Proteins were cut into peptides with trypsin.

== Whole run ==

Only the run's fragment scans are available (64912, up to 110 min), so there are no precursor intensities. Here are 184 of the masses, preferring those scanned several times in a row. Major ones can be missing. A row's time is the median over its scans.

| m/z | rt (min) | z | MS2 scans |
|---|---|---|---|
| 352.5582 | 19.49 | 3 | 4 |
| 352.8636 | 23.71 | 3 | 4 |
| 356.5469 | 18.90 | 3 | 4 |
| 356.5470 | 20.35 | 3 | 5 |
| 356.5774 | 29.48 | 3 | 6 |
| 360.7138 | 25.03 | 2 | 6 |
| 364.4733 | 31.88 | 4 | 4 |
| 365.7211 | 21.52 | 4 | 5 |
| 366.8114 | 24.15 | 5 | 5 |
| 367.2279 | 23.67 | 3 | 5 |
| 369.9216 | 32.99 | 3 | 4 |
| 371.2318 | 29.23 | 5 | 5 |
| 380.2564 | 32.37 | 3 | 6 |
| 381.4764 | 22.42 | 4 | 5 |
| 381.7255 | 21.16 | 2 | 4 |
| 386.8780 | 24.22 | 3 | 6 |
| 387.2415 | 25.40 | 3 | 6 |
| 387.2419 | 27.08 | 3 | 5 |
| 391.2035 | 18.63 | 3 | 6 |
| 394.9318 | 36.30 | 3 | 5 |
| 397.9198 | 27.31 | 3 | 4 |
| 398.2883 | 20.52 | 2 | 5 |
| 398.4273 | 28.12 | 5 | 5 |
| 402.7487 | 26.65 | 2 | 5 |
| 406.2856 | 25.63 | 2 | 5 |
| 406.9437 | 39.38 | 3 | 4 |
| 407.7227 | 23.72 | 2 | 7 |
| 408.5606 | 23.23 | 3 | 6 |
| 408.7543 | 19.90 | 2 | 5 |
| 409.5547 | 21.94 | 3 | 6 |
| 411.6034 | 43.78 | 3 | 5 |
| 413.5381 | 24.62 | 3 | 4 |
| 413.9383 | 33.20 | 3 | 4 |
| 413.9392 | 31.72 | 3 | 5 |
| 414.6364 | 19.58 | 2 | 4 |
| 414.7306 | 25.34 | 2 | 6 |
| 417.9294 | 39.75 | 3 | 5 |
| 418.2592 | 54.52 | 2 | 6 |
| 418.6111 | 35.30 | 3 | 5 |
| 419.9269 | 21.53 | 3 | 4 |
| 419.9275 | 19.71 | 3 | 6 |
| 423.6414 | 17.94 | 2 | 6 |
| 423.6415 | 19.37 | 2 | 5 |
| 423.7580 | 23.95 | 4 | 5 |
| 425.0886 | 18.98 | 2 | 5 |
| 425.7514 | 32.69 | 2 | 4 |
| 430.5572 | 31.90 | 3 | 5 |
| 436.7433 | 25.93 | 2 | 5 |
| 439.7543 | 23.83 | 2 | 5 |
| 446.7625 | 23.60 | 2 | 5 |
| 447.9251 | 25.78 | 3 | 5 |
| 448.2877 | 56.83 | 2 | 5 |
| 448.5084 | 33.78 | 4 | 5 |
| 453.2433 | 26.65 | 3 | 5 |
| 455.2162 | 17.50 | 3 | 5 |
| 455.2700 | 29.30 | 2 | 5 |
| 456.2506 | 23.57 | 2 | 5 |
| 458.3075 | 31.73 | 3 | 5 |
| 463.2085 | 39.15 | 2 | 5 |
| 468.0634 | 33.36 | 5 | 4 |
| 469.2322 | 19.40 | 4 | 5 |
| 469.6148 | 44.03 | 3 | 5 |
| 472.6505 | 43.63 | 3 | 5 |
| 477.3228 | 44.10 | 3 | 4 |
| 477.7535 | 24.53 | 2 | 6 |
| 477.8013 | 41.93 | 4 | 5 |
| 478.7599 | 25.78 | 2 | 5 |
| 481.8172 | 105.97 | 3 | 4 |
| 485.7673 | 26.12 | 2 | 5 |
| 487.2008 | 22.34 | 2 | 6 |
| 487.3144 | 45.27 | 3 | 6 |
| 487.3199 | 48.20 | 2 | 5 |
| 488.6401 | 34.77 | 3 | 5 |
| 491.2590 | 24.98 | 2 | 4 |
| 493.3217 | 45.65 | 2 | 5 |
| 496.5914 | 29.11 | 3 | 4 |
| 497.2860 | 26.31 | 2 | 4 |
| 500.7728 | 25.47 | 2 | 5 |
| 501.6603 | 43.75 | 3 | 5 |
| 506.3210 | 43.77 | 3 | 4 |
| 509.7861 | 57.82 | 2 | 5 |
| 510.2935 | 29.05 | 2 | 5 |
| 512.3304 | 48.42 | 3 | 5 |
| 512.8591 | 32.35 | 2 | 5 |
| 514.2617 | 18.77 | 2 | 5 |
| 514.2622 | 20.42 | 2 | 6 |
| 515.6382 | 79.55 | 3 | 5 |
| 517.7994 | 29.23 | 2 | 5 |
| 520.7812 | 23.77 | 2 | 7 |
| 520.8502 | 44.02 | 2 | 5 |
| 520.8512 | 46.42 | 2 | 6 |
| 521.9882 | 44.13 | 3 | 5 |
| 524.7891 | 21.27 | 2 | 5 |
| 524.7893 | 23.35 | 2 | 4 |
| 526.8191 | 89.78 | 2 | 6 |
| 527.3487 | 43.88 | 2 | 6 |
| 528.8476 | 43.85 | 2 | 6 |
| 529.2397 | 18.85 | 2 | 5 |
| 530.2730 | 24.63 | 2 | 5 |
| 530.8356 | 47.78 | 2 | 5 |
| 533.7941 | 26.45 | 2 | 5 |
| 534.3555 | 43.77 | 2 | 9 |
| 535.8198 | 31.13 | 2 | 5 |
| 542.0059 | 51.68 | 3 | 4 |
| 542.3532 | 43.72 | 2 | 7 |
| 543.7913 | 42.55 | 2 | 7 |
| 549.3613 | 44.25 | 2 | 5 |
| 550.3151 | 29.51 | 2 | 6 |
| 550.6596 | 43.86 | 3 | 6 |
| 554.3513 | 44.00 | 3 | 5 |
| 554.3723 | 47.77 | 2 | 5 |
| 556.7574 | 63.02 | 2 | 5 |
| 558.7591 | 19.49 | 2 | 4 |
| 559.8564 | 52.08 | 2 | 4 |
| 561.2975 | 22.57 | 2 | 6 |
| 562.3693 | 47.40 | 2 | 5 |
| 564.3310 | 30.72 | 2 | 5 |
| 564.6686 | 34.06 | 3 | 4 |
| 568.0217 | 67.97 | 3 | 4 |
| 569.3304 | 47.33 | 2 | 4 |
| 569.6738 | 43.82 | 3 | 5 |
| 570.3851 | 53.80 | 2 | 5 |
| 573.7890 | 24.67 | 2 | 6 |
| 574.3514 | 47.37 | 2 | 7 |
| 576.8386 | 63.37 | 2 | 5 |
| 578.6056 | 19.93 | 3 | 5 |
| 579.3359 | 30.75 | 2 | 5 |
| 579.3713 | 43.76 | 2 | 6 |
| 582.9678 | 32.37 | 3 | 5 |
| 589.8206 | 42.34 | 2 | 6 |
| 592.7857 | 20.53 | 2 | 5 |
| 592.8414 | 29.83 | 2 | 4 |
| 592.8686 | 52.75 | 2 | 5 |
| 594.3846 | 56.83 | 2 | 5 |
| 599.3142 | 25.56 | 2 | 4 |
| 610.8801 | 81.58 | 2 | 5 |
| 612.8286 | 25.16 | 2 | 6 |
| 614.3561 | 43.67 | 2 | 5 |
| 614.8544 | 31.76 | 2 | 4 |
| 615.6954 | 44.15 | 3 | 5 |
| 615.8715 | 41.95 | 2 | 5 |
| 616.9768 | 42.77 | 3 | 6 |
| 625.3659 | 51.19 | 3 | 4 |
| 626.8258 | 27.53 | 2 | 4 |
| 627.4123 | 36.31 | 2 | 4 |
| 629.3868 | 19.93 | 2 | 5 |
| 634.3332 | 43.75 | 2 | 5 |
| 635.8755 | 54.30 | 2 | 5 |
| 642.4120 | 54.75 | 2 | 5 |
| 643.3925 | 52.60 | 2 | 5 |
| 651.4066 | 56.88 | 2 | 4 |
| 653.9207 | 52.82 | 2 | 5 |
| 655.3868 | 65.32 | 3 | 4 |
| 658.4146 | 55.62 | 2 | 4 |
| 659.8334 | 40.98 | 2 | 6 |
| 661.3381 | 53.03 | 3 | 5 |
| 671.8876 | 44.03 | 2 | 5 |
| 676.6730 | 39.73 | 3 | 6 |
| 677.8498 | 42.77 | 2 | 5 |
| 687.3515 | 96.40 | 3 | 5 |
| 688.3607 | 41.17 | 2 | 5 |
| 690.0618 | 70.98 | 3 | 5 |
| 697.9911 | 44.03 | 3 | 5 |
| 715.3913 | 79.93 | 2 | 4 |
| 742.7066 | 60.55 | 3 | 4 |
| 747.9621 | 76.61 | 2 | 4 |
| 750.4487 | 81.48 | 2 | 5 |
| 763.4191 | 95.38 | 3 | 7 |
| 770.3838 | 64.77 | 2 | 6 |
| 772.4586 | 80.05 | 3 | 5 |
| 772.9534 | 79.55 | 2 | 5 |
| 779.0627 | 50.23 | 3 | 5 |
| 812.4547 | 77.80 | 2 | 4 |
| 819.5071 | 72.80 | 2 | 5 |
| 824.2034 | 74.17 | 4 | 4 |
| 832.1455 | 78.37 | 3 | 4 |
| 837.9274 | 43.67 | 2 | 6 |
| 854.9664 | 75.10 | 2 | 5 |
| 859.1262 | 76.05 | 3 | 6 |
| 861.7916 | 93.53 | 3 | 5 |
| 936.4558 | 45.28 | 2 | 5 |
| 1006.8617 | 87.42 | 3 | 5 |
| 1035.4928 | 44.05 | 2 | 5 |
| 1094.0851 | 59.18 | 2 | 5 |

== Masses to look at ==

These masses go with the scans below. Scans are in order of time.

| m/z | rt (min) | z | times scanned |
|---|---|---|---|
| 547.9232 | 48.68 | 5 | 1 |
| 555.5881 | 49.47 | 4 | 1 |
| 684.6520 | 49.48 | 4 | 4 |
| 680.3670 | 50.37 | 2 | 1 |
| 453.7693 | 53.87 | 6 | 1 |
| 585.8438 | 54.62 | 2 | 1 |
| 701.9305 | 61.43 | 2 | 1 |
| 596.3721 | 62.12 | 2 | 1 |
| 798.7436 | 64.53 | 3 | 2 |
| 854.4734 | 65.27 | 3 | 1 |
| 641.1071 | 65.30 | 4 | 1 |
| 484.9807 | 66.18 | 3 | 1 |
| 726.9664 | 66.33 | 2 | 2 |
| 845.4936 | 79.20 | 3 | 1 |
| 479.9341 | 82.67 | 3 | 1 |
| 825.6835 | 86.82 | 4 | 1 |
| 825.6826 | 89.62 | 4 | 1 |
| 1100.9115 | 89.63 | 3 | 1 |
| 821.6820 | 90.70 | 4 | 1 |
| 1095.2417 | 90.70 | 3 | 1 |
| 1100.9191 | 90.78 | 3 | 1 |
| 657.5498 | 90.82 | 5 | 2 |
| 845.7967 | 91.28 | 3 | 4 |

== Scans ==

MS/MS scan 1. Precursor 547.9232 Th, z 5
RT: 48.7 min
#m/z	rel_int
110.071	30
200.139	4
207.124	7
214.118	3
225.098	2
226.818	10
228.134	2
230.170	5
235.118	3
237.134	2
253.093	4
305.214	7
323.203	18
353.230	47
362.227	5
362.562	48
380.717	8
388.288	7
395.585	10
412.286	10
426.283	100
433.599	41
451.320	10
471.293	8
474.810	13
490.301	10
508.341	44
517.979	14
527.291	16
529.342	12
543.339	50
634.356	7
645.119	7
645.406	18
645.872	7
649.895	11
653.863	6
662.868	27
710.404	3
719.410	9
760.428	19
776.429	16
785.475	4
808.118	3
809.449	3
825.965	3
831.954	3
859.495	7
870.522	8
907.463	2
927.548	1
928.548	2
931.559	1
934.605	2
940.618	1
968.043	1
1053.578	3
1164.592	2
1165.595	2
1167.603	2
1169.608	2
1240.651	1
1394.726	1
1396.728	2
Peaks accounted for: Imm-H 110.071; internal NI-CO 200.139; internal PH-CO 207.124; internal VN 214.118; internal DH-CO 225.098; internal NI 228.134; internal PH 235.118; internal HV 237.134; internal DH 253.093; whole tag 305.214; y3++ 323.203; b4+++ 362.562; y4++ 380.717; b5+++ 395.585; b2++ 426.283; b6+++ 433.599; y1 451.320; b7+++ 471.293; b3++ 474.810; b8+++ 490.301; y2 508.341; y7++ 527.291; b4++ 543.339; y9++ 634.356; y3 645.406; b6++ 649.895; y10-H2O++ 653.863; y10++ 662.868; y11-H2O++ 710.404; y11++ 719.410; y4 760.428; y12++ 776.429; b9++ 785.475; y13++ 825.965; y5 859.495; b11++ 870.522; y7 1053.578
First choice: (+304.21)-NK(+304.21)PHVNIGTIGHVDHGK(+304.21)
Probability correct: 0.99

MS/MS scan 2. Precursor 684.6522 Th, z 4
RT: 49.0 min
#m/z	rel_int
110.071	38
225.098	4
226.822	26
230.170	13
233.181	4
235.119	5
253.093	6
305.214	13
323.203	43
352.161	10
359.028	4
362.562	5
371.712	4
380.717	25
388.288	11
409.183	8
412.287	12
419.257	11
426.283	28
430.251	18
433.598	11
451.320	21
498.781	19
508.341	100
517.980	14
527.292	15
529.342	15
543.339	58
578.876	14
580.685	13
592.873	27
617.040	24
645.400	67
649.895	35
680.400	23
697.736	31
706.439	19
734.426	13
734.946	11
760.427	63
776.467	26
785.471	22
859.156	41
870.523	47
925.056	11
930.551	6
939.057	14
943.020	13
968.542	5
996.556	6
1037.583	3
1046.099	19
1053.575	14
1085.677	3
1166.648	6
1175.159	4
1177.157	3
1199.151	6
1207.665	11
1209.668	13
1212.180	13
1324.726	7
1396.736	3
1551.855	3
The same neutral mass as scan 1, in a different charge state and at about the same time. The peaks in common include scan 1's y1, y2, y3, y3++, y4, y4++, y7 and y7++.
Peaks accounted for: Imm-H 110.071; internal DH-CO 225.098; internal PH 235.119; internal DH 253.093; whole tag 305.214; y3++ 323.203; internal HVD 352.161; b4+++ 362.562; y4-H2O++ 371.712; y4++ 380.717; internal GHVD 409.183; b1 419.257; b2++ 426.283; y5++ 430.251; b6+++ 433.598; y1 451.320; y6++ 498.781; y2 508.341; y7++ 527.292; b4++ 543.339; b11+++ 580.685; b5++ 592.873; y3 645.400; b6++ 649.895; precursor-NH3++++ 680.400; b14+++ 697.736; b7++ 706.439; b8++ 734.946; y4 760.427; b9-H2O++ 776.467; b9++ 785.471; b11++ 870.523; b12++ 939.057; y15++ 943.020; y6 996.556; b14-NH3++ 1037.583; b14++ 1046.099; y7 1053.575; b4 1085.677; y10 1324.726; y12 1551.855
First choice: (+304.21)-NK(+304.21)PHVNIGTIGHVDHGK(+304.21)
Probability correct: 0.99

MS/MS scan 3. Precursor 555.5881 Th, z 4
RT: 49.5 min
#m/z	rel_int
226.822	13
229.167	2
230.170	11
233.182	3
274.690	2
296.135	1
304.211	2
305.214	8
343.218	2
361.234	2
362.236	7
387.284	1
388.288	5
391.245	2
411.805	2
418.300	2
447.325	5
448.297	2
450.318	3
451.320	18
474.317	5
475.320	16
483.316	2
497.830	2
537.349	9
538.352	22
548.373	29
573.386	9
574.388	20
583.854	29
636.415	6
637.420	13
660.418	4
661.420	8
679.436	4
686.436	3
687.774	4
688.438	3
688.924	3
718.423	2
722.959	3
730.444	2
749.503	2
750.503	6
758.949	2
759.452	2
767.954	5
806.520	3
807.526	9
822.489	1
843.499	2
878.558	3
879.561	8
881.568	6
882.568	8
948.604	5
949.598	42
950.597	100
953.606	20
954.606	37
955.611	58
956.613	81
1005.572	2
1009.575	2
Peaks accounted for: y2++ 274.690; whole tag 305.214; y3++ 343.218; b1 362.236; b3++ 448.297; y1 451.320; b4++ 497.830; y2 548.373; b6++ 583.854; b8++ 688.924; b9-H2O++ 730.444; b10-H2O++ 758.949; b10-H2O++ iso1 759.452; b10++ 767.954; y5 843.499; b3-NH3 878.558
First choice: (+304.21)-GK(+304.21)TVGDPLTGHPK(+304.21)
Probability correct: 0.99

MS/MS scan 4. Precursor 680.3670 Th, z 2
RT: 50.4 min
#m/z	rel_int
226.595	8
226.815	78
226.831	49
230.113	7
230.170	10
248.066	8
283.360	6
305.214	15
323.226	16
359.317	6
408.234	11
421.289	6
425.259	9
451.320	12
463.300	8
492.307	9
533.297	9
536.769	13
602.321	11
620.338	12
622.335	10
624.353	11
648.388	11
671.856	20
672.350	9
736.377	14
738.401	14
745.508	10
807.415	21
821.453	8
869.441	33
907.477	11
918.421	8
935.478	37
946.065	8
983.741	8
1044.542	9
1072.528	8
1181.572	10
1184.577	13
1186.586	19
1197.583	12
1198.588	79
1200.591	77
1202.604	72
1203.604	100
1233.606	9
Peaks accounted for: whole tag 305.214; y3-NH3 408.234; y3 425.259; a1 463.300; b6++ 536.769; b2 622.335; y5 624.353; precursor-NH3++ 671.856; b3 736.377; y6 738.401; b4 807.415; y7 869.441; a5 907.477; b5 935.478; a6 1044.542; b6 1072.528
First choice: (+304.21)-WMNAQHLR
Probability correct: 0.99

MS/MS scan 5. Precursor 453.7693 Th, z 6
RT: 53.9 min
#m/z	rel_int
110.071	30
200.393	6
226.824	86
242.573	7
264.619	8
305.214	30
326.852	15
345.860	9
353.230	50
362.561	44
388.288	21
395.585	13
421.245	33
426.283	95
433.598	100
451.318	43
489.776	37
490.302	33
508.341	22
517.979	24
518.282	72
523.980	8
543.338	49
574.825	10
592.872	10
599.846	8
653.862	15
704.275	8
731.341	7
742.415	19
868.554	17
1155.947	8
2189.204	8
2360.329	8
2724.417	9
Against scan 1, this peptide measures about 18.01 Da lighter. Shared peaks include scan 1's b2++, b4++, b4+++, b5+++, b6+++, b8+++, y1 and y2. Shifted by that mass, divided by the ion's charge: scan 1's y4 to 742.415, y7++ to 518.282, y10++ to 653.862.
Peaks accounted for: Imm-H 110.071; whole tag 305.214; y6+++ 326.852; y7+++ 345.860; b4+++ 362.561; b5+++ 395.585; y5++ 421.245; b2++ 426.283; b6+++ 433.598; y1 451.318; y6++ 489.776; b8+++ 490.302; y2 508.341; y7++ 518.282; b9+++ 523.980; b4++ 543.338; y8++ 574.825; b5++ 592.872; y10++ 653.862; y4 742.415
First choice: (+304.21)-NK(+304.21)PHVNIGTIGHVD(-18.01)HGK(+304.21)
Probability correct: 0.90

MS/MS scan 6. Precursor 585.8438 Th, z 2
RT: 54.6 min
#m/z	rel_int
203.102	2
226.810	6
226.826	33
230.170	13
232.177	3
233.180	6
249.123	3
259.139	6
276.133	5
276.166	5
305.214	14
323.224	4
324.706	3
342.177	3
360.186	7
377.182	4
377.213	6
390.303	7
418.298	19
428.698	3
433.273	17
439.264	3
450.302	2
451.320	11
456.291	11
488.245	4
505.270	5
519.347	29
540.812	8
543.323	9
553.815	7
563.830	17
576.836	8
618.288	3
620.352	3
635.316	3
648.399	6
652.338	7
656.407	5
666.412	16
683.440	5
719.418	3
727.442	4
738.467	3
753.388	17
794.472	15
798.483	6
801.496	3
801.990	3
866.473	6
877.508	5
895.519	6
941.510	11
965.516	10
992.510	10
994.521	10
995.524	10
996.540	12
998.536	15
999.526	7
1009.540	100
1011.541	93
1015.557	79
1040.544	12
Peaks accounted for: y2-NH3 259.139; y2 276.166; whole tag 305.214; y3-NH3 360.186; internal TFQ 377.182; y3 377.213; a1 390.303; b1 418.298; y4-NH3 488.245; y4 505.270; b2 519.347; precursor-H2O++ 576.836; y5-NH3 635.316; b3-H2O 648.399; y5 652.338; b3 666.412; y6 753.388; b4 794.472; b5-H2O 877.508; b5 895.519
First choice: (+304.21)-LTFQTTR
Probability correct: 0.99

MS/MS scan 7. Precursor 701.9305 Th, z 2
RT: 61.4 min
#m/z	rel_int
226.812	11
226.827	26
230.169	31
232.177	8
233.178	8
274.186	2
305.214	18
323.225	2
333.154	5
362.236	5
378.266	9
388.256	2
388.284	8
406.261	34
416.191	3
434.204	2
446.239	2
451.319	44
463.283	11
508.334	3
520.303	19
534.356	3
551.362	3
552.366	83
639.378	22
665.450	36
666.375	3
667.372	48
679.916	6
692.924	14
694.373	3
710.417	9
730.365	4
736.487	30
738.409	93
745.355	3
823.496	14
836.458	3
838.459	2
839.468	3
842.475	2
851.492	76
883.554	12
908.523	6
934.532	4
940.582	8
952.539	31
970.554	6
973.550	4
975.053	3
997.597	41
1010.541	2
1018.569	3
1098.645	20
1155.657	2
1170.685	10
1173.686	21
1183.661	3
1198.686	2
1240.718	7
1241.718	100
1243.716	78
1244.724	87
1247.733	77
Peaks accounted for: whole tag 305.214; internal GGFA 333.154; a1 378.266; b1 406.261; y1 451.319; b2 463.283; b3 520.303; y2-H2O 534.356; y2 552.366; a4 639.378; y3 665.450; b4 667.372; precursor-H2O++ 692.924; a5 710.417; y4 736.487; b5 738.409; a6 823.496; b6 851.492; y5 883.554; b7-H2O 934.532; y6 940.582; b7 952.539; y7 997.597
First choice: (+304.21)-TGGFAITK(+304.21)
Probability correct: 0.99

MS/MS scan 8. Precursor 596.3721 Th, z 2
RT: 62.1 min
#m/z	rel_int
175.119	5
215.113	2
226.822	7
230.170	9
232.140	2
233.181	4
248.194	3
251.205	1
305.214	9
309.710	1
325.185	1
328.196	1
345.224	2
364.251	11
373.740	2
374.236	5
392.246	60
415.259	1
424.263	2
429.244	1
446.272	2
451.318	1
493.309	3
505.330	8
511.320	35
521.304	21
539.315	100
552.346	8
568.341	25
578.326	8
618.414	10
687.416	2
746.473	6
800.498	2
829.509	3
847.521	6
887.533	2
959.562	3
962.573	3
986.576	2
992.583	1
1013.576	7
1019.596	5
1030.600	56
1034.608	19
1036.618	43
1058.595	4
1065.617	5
Peaks accounted for: y1 175.119; y2-NH3 215.113; y2 232.140; whole tag 305.214; y3-NH3 328.196; y3 345.224; a1 364.251; b1 392.246; y4-NH3 429.244; y4 446.272; b2 505.330; b3 618.414; y6 687.416; b4 746.473; y7 800.498; b5-H2O 829.509; b5 847.521
First choice: (+304.21)-SLIQTIGR
Probability correct: 0.99

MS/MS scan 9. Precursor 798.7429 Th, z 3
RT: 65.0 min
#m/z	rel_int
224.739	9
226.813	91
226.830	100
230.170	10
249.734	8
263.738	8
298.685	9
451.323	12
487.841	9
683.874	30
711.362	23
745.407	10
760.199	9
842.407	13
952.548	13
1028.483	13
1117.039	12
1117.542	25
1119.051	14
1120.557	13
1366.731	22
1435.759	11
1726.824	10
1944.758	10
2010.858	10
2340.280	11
Peaks accounted for: y1 451.323; y11++ 683.874; b4 711.362; b5 842.407; y7 952.548; b6 1028.483; y11 1366.731
First choice: (+304.21)-AGYDMWPGPYGSGGSRK(+304.21)
Probability correct: 0.90

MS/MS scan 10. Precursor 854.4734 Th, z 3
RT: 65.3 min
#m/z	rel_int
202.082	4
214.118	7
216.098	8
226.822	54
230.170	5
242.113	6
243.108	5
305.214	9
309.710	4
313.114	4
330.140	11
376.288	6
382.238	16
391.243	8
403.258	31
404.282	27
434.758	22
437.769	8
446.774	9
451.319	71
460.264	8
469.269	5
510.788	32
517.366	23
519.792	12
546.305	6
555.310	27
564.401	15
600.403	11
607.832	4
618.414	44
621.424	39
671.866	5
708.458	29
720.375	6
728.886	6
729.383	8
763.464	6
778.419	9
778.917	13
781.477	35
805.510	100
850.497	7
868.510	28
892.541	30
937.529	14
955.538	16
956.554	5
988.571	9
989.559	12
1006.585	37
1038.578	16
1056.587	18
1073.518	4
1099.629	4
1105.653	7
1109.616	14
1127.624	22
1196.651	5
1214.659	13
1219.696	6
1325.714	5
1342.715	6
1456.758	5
Peaks accounted for: internal NS 202.082; internal NV 214.118; internal SQ 216.098; internal PSG 242.113; internal QN 243.108; whole tag 305.214; internal SQN 330.140; a1 376.288; y5++ 403.258; b1 404.282; y6-H2O++ 437.769; y6++ 446.774; y1 451.319; b2 517.366; y2 564.401; b3-H2O 600.403; b3 618.414; y3 621.424; y4 708.458; b4-H2O 763.464; b4 781.477; y5 805.510; b5-H2O 850.497; b5 868.510; y6 892.541; b6-H2O 937.529; b6 955.538; y7-H2O 988.571; y7-NH3 989.559; y7 1006.585; b7-H2O 1038.578; b7 1056.587; a8 1099.629; y8 1105.653; b8-H2O 1109.616; b8 1127.624; b9-H2O 1196.651; b9 1214.659; y9 1219.696; b10 1342.715; b11 1456.758
First choice: (+304.21)-VLTYSSTASQNVNSPSGLK(+304.21)
Probability correct: 0.99

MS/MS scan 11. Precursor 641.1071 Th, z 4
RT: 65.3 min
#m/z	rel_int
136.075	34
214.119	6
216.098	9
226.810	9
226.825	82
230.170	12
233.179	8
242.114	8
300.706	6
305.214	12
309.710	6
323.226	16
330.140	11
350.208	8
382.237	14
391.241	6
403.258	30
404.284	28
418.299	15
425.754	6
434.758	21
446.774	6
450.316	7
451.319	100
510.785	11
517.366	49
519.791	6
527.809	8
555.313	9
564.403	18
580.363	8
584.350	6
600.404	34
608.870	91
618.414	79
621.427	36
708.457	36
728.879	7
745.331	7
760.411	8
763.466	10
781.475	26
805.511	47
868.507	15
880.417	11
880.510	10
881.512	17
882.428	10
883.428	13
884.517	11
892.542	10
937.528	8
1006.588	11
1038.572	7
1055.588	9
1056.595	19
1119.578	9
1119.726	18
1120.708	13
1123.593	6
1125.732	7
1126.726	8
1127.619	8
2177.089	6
The same neutral mass as scan 10, in a different charge state and at about the same time. The peaks in common include that scan's y2, y3, y4, y5, y5++, y6, y6++ and y7.
Peaks accounted for: Imm-Y 136.075; internal NV 214.119; internal SQ 216.098; internal PSG 242.114; whole tag 305.214; internal SQN 330.140; y5++ 403.258; b1 404.284; y6++ 446.774; y1 451.319; b2 517.366; y2 564.403; b3-H2O 600.404; b3 618.414; y3 621.427; y4 708.457; b4-H2O 763.466; b4 781.475; y5 805.511; b5 868.507; y6 892.542; b6-H2O 937.528; y7 1006.588; b7-H2O 1038.572; b7 1056.595; b8 1127.619
First choice: (+304.21)-VLTYSSTASQNVNSPSGLK(+304.21)
Probability correct: 0.99

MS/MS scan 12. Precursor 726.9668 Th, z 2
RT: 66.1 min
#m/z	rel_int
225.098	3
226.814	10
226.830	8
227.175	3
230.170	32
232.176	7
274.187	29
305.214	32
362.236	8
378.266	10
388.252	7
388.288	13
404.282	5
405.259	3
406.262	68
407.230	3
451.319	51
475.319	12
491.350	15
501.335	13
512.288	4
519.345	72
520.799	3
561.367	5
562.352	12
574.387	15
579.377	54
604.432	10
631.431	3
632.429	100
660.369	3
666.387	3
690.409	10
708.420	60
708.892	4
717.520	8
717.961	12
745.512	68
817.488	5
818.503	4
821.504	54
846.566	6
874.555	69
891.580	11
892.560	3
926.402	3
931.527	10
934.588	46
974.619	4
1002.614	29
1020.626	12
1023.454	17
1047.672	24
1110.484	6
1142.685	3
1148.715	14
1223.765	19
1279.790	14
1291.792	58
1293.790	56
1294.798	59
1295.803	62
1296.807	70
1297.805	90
Peaks accounted for: internal IL 227.175; whole tag 305.214; a1 378.266; b1 406.262; y1 451.319; a2 491.350; b2-H2O 501.335; b2 519.345; y2-H2O 561.367; y2-NH3 562.352; y2 579.377; a3 604.432; b3 632.429; y3-H2O 690.409; y3 708.420; a4 717.520; precursor-H2O++ 717.961; b4 745.512; y4 821.504; a5 846.566; b5 874.555; y5 934.588; a6 974.619; b6 1002.614; y6 1047.672
First choice: (+304.21)-TILLEQK(+304.21)
Probability correct: 0.99

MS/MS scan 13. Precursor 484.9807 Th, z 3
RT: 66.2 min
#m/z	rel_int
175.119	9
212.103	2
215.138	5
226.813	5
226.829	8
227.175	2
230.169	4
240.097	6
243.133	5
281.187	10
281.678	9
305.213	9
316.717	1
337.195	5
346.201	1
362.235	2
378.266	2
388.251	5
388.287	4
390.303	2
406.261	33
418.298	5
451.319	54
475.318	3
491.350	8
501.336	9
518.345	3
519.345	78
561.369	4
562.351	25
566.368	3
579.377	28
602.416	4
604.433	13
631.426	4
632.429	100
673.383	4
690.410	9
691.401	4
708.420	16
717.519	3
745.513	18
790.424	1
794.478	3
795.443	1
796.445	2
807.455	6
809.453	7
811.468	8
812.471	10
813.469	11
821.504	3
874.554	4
Same neutral mass as scan 12, in a different charge state and at about the same time. The peaks in common include that scan's b2, b3, b4, b5, y1, y2, y3 and y4.
Peaks accounted for: internal LE-CO 215.138; internal IL 227.175; internal LE 243.133; y2-NH3++ 281.678; whole tag 305.213; y3-NH3++ 346.201; a1 378.266; b1 406.261; y1 451.319; a2 491.350; b2-H2O 501.336; b2 519.345; y2-H2O 561.369; y2-NH3 562.351; y2 579.377; a3 604.433; b3 632.429; y3-H2O 690.410; y3 708.420; a4 717.519; b4 745.513; y4 821.504; b5 874.554
First choice: (+304.21)-TILLEQK(+304.21)
Probability correct: 0.99

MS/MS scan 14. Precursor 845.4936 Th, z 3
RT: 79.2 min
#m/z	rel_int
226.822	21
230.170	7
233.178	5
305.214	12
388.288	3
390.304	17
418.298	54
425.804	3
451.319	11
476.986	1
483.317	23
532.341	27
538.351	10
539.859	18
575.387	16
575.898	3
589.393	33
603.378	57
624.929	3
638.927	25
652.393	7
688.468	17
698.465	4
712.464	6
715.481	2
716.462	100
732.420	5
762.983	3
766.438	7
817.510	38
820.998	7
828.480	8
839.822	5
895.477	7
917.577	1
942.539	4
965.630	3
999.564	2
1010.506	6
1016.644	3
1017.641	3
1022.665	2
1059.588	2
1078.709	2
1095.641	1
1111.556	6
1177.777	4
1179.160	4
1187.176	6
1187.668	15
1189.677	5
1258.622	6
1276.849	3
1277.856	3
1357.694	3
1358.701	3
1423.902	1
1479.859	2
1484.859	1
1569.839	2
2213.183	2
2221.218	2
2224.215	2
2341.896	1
Peaks accounted for: whole tag 305.214; a1 390.304; b1 418.298; b2++ 425.804; y1 451.319; b3++ 483.317; y2 538.351; b4++ 539.859; b5++ 589.393; b6++ 638.927; y3 652.393; b7++ 712.464; b8++ 762.983; y4 766.438; precursor-NH3+++ 839.822; y5 895.477; b3 965.630; y6 1010.506; b4 1078.709; y7 1111.556; b5 1177.777; y8 1258.622; b6 1276.849; b6 iso1 1277.856; y9 1357.694; y9 iso1 1358.701; b7 1423.902; y11 1569.839
First choice: (+304.21)-IK(+304.21)DLVVFTDENNSK(+304.21)
Probability correct: 0.99

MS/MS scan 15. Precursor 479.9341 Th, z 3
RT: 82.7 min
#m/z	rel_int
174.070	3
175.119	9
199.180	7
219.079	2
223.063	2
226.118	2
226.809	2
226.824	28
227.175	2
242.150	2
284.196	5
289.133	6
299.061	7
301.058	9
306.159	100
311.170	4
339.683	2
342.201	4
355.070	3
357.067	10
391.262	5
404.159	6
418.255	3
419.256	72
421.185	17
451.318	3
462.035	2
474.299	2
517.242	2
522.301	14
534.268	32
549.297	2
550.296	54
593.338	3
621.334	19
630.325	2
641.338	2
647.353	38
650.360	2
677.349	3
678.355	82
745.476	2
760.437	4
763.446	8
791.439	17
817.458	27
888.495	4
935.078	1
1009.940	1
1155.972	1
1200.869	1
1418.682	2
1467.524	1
Peaks accounted for: y1 175.119; internal LL-CO 199.180; internal LL 227.175; internal AGL 242.150; internal GLL 284.196; y2-NH3 289.133; y2 306.159; internal LID 342.201; a1 391.262; y3-NH3 404.159; b1 419.256; y3 421.185; y4-NH3 517.242; a2 522.301; y4 534.268; b2 550.296; a3 593.338; b3 621.334; y5-NH3 630.325; y5 647.353; a4 650.360; b4 678.355; y6 760.437; a5 763.446; b5 791.439; y7 817.458; y8 888.495
First choice: (+304.21)-NMAGLLIDMR
Probability correct: 0.99

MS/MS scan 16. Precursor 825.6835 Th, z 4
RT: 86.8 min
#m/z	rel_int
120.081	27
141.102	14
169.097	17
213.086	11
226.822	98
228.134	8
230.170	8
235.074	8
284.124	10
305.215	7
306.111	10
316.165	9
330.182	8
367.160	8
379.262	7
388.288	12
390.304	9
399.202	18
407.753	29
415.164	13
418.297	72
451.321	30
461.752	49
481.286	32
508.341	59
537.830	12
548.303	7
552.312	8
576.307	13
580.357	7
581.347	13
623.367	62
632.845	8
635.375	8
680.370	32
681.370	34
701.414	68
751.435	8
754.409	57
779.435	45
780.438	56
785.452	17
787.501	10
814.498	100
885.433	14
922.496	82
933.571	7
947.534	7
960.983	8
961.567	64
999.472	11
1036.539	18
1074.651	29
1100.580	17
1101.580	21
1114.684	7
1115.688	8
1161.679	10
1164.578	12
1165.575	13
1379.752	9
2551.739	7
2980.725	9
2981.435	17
Peaks accounted for: Imm-F 120.081; internal AP-CO 141.102; internal AP 169.097; internal PD 213.086; internal NL 228.134; internal SM(+15.99) 235.074; internal PGE 284.124; whole tag 305.215; internal SM(+15.99)A 306.111; a1 390.304; internal PAMD 415.164; b1 418.297; y1 451.321; y6++ 461.752; y2 508.341; y3 623.367; b4 701.414; y4 754.409; b5 814.498; y6 922.496; a6 933.571; y16++ 960.983; b6 961.567; y7 1036.539; b7 1074.651; precursor+++ 1100.580; b8 1161.679; b10 1379.752
First choice: (+304.21)-LPGELFISM(+15.99)APDVGTSTNLNPAMDGK(+304.21)
Probability correct: 0.99

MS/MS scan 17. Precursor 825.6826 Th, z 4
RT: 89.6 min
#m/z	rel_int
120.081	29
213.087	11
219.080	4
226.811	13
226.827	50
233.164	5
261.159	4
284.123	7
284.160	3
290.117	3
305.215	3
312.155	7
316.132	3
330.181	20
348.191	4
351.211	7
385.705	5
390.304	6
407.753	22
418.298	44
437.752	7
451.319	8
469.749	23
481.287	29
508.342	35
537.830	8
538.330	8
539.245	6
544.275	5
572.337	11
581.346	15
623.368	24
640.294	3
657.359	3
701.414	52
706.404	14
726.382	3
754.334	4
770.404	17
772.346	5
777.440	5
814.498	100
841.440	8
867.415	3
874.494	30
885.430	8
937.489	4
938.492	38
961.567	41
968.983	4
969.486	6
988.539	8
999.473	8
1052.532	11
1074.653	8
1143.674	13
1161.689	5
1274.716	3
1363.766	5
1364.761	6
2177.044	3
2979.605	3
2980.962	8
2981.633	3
The same precursor as scan 16, but 3 min later. A modification may sit on another residue here, which would move the fragments between the two sites. The peaks in common include scan 16's b4, b5, b6, b7, b8, y1, y2 and y3.
Peaks accounted for: Imm-F 120.081; internal PD 213.087; internal SM 219.080; internal LF-CO 233.164; internal LF 261.159; internal PGE 284.123; internal SMA 290.117; whole tag 305.215; internal PDV 312.155; internal PAM(+15.99) 316.132; internal FIS-H2O 330.181; internal FIS 348.191; y4++ 385.705; a1 390.304; b1 418.298; y6-CH4SO++ 437.752; y1 451.319; y6++ 469.749; y2 508.342; internal PGELF 544.275; y3 623.368; internal PGELFI 657.359; b4 701.414; y4-CH4SO 706.404; y4 770.404; y5-CH4SO 777.440; b5 814.498; y5 841.440; y6-CH4SO 874.494; y6 938.492; b6 961.567; y16++ 968.983; y16++ iso1 969.486; y7-CH4SO 988.539; y7 1052.532; b7 1074.653; b8-H2O 1143.674; b8 1161.689; b9-H2O 1274.716; b10 1363.766; b10 iso1 1364.761
First choice: (+304.21)-LPGELFISMAPDVGTSTNLNPAM(+15.99)DGK(+304.21)
Probability correct: 0.99

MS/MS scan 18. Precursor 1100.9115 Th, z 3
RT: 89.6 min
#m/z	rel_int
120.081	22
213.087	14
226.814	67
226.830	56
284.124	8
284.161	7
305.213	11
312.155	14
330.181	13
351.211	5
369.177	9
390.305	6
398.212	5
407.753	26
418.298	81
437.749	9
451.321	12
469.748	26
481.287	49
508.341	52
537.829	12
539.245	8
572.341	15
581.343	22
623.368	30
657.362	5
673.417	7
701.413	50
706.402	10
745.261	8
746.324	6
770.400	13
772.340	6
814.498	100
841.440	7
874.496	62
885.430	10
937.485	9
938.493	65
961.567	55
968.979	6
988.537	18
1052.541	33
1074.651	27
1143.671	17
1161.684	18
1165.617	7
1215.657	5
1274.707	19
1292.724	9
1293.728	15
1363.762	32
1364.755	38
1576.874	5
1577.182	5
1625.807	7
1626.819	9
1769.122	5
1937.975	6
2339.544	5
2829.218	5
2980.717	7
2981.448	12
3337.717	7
Peaks accounted for: Imm-F 120.081; internal PD 213.087; internal PGE 284.124; whole tag 305.213; internal PDV 312.155; internal PDVG 369.177; a1 390.305; b1 418.298; y6-CH4SO++ 437.749; y1 451.321; y6++ 469.748; y2 508.341; y3 623.368; internal PGELFI 657.362; a4 673.417; b4 701.413; y4-CH4SO 706.402; y4 770.400; b5 814.498; y5 841.440; y6-CH4SO 874.496; y6 938.493; b6 961.567; y16++ 968.979; y7-CH4SO 988.537; y7 1052.541; b7 1074.651; b8-H2O 1143.671; b8 1161.684; y8 1165.617; y9-CH4SO 1215.657; b9-H2O 1274.707; b9 1292.724; b9 iso1 1293.728; b10 1363.762; b10 iso1 1364.755; y13 1625.807; y13 iso1 1626.819
First choice: (+304.21)-LPGELFISMAPDVGTSTNLNPAM(+15.99)DGK(+304.21) picked at isotope +1
Probability correct: 0.99

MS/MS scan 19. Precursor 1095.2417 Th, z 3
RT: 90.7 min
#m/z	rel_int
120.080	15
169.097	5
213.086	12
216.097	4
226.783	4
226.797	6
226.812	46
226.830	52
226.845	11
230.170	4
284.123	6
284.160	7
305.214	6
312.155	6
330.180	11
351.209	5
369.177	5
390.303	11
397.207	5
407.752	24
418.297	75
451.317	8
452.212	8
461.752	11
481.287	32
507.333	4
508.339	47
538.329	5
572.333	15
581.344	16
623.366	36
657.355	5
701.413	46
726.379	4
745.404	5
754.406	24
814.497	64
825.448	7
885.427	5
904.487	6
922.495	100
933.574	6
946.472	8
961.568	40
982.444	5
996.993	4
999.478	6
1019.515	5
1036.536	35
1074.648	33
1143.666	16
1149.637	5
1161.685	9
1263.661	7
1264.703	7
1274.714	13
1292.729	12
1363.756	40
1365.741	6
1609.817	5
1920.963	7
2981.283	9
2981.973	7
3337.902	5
Compared with scan 17, this peptide measures about 16.00 Da lighter. Shared peaks include scan 17's b5, b6, b7, b8, b10, y1, y2 and y3. Moved by the same mass, divided by the ion's charge: scan 17's y4 to 754.406, y5 to 825.448, y6 to 922.495, y6++ to 461.752, y7 to 1036.536.
Peaks accounted for: Imm-F 120.080; internal AP 169.097; internal PD 213.086; internal TN 216.097; internal PGE 284.123; whole tag 305.214; internal PDV 312.155; internal PDVG 369.177; a1 390.303; internal PGEL 397.207; b1 418.297; y1 451.317; y6++ 461.752; y2 508.339; y3 623.366; internal PGELFI 657.355; b4 701.413; y11++ 726.379; y4 754.406; b5 814.497; y5 825.448; y6-H2O 904.487; y6 922.495; a6 933.574; b6 961.568; y7-NH3 1019.515; y7 1036.536; b7 1074.648; b8-H2O 1143.666; b8 1161.685; y9 1263.661; b9-H2O 1274.714; b9 1292.729; b10 1363.756; y13 1609.817; y16 1920.963
First choice: (+304.21)-LPGELFISMAPDVGTSTNLNPAMDGK(+304.21)
Probability correct: 0.99

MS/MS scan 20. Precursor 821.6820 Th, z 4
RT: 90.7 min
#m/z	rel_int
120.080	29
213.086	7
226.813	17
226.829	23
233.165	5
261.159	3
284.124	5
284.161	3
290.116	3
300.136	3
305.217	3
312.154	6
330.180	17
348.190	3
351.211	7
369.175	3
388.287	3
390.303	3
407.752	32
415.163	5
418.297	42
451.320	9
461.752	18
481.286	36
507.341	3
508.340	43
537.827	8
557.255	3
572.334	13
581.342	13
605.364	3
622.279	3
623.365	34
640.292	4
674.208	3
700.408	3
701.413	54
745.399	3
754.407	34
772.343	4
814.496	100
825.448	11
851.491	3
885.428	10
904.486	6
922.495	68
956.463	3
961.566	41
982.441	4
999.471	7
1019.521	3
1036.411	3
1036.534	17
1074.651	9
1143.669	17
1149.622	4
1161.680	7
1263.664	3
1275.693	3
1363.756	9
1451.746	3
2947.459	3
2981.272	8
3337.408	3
The same neutral mass as scan 19, in a different charge state and at about the same time. Shared peaks include scan 19's y2, y3, y4, y5, y6, y6++, y7 and y9.
Peaks accounted for: Imm-F 120.080; internal PD 213.086; internal LF-CO 233.165; internal LF 261.159; internal PGE 284.124; internal SMA 290.116; internal MAP 300.136; internal PDV 312.154; internal FIS-H2O 330.180; internal FIS 348.190; internal PDVG 369.175; a1 390.303; internal MAPD 415.163; b1 418.297; y1 451.320; y6++ 461.752; y2 508.340; internal PDVGTS 557.255; y3 623.365; b4 701.413; y4 754.407; b5 814.496; y5 825.448; y6-H2O 904.486; y6 922.495; b6 961.566; y7-NH3 1019.521; y7 1036.534; b7 1074.651; b8-H2O 1143.669; y8 1149.622; b8 1161.680; y9 1263.664; b10 1363.756; y11 1451.746
First choice: (+304.21)-LPGELFISMAPDVGTSTNLNPAMDGK(+304.21)
Probability correct: 0.99

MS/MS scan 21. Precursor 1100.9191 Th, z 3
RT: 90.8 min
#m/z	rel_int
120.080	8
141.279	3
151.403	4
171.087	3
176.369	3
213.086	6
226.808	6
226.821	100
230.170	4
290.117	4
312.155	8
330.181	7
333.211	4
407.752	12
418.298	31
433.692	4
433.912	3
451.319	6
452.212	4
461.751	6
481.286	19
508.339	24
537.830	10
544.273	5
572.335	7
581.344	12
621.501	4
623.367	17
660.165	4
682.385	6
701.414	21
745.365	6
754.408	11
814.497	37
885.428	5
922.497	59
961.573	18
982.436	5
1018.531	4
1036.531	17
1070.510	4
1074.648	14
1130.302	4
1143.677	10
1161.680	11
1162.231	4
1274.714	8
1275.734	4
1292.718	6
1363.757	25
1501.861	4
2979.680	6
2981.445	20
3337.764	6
Peaks accounted for: Imm-F 120.080; internal SMA 290.117; b1 418.298; y1 451.319; y6++ 461.751; y2 508.339; internal PGELF 544.273; y3 623.367; b4 701.414; y4 754.408; b5 814.497; y6 922.497; b6 961.573; y7-H2O 1018.531; y7 1036.531; b7 1074.648; b8-H2O 1143.677; b8 1161.680; b9-H2O 1274.714; b9 1292.718; b10 1363.757
First choice: (+304.21)-LPGELFISMAP(+15.99)DVGTSTNLNPAMDGK(+304.21) picked at isotope +1
Probability correct: 0.90

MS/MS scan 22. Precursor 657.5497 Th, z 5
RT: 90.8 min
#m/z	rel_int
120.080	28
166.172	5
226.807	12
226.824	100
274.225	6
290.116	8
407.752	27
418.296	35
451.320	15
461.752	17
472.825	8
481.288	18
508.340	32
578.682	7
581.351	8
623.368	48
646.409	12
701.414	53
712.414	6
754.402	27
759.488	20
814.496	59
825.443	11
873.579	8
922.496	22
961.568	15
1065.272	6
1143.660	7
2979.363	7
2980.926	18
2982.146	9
The same neutral mass as scan 19, at another charge and at about the same time. Shared peaks include scan 19's b6, y1, y2, y3, y4, y5, y6 and y6++.
Peaks accounted for: Imm-F 120.080; internal SMA 290.116; b1 418.296; y1 451.320; y6++ 461.752; y2 508.340; y3 623.368; b4 701.414; y4 754.402; b5 814.496; y5 825.443; y6 922.496; b6 961.568; b8-H2O 1143.660
First choice: (+304.21)-LPGELFISMAPDVGTSTNLNPAMDGK(+304.21)
Probability correct: 0.90

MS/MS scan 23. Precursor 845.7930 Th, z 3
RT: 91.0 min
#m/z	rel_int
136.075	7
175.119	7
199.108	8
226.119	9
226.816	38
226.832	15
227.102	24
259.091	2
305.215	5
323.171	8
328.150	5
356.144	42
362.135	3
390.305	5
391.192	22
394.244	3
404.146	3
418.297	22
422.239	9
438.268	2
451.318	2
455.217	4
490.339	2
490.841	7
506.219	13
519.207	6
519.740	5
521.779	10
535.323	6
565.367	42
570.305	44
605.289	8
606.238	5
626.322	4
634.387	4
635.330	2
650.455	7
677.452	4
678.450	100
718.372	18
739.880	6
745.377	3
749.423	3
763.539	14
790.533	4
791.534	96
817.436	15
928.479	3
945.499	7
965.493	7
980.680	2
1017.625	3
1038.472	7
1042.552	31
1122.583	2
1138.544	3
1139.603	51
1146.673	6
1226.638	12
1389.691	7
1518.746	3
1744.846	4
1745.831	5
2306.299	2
Peaks accounted for: Imm-Y 136.075; y1 175.119; internal PE-CO 199.108; internal PQ 226.119; internal PE 227.102; internal EE 259.091; whole tag 305.215; internal PPQ 323.171; internal PEE 356.144; a1 390.305; y3 391.192; b1 418.297; internal PPQV 422.239; internal PQVL 438.268; y4 506.219; internal PEEY 519.207; y9++ 521.779; internal PPQVL 535.323; b2 565.367; y10++ 570.305; y5 605.289; internal PEEYS 606.238; internal PPQVLV 634.387; a3 650.455; b3 678.450; y6 718.372; a4 763.539; b4 791.534; y7 817.436; y8-NH3 928.479; y8 945.499; b6 1017.625; y9 1042.552; y10-NH3 1122.583; y10 1139.603; b7 1146.673; y11 1226.638; y12 1389.691; y13 1518.746; y15 1744.846
First choice: (+304.21)-LFLIPEEYSPPQVLVDTDR
Probability correct: 0.99

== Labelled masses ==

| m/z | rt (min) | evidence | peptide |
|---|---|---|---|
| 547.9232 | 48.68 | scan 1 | (+304.21)-NK(+304.21)PHVNIGTIGHVDHGK(+304.21) |
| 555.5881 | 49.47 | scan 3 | (+304.21)-GK(+304.21)TVGDPLTGHPK(+304.21) |
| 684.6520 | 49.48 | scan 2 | (+304.21)-NK(+304.21)PHVNIGTIGHVDHGK(+304.21) |
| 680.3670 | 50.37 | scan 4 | (+304.21)-WMNAQHLR |
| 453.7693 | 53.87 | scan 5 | (+304.21)-NK(+304.21)PHVNIGTIGHVD(-18.01)HGK(+304.21) |
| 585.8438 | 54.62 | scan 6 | (+304.21)-LTFQTTR |
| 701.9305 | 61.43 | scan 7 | (+304.21)-TGGFAITK(+304.21) |
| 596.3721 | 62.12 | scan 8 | (+304.21)-SLIQTIGR |
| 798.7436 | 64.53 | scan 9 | (+304.21)-AGYDMWPGPYGSGGSRK(+304.21) |
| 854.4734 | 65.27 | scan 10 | (+304.21)-VLTYSSTASQNVNSPSGLK(+304.21) |
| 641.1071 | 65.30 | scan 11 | (+304.21)-VLTYSSTASQNVNSPSGLK(+304.21) |
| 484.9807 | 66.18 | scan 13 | (+304.21)-TILLEQK(+304.21) |
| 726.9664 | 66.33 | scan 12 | (+304.21)-TILLEQK(+304.21) |
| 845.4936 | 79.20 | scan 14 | (+304.21)-IK(+304.21)DLVVFTDENNSK(+304.21) |
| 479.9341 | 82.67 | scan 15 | (+304.21)-NMAGLLIDMR |
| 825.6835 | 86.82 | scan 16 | (+304.21)-LPGELFISM(+15.99)APDVGTSTNLNPAMDGK(+304.21) |
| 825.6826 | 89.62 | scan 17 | (+304.21)-LPGELFISMAPDVGTSTNLNPAM(+15.99)DGK(+304.21) |
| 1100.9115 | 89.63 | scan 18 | (+304.21)-LPGELFISMAPDVGTSTNLNPAM(+15.99)DGK(+304.21) picked at isotope +1 |
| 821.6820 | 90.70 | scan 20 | (+304.21)-LPGELFISMAPDVGTSTNLNPAMDGK(+304.21) |
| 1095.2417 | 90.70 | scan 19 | (+304.21)-LPGELFISMAPDVGTSTNLNPAMDGK(+304.21) |
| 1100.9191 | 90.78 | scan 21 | (+304.21)-LPGELFISMAP(+15.99)DVGTSTNLNPAMDGK(+304.21) picked at isotope +1 |
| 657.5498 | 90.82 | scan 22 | (+304.21)-LPGELFISMAPDVGTSTNLNPAMDGK(+304.21) |
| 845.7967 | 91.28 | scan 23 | (+304.21)-LFLIPEEYSPPQVLVDTDR |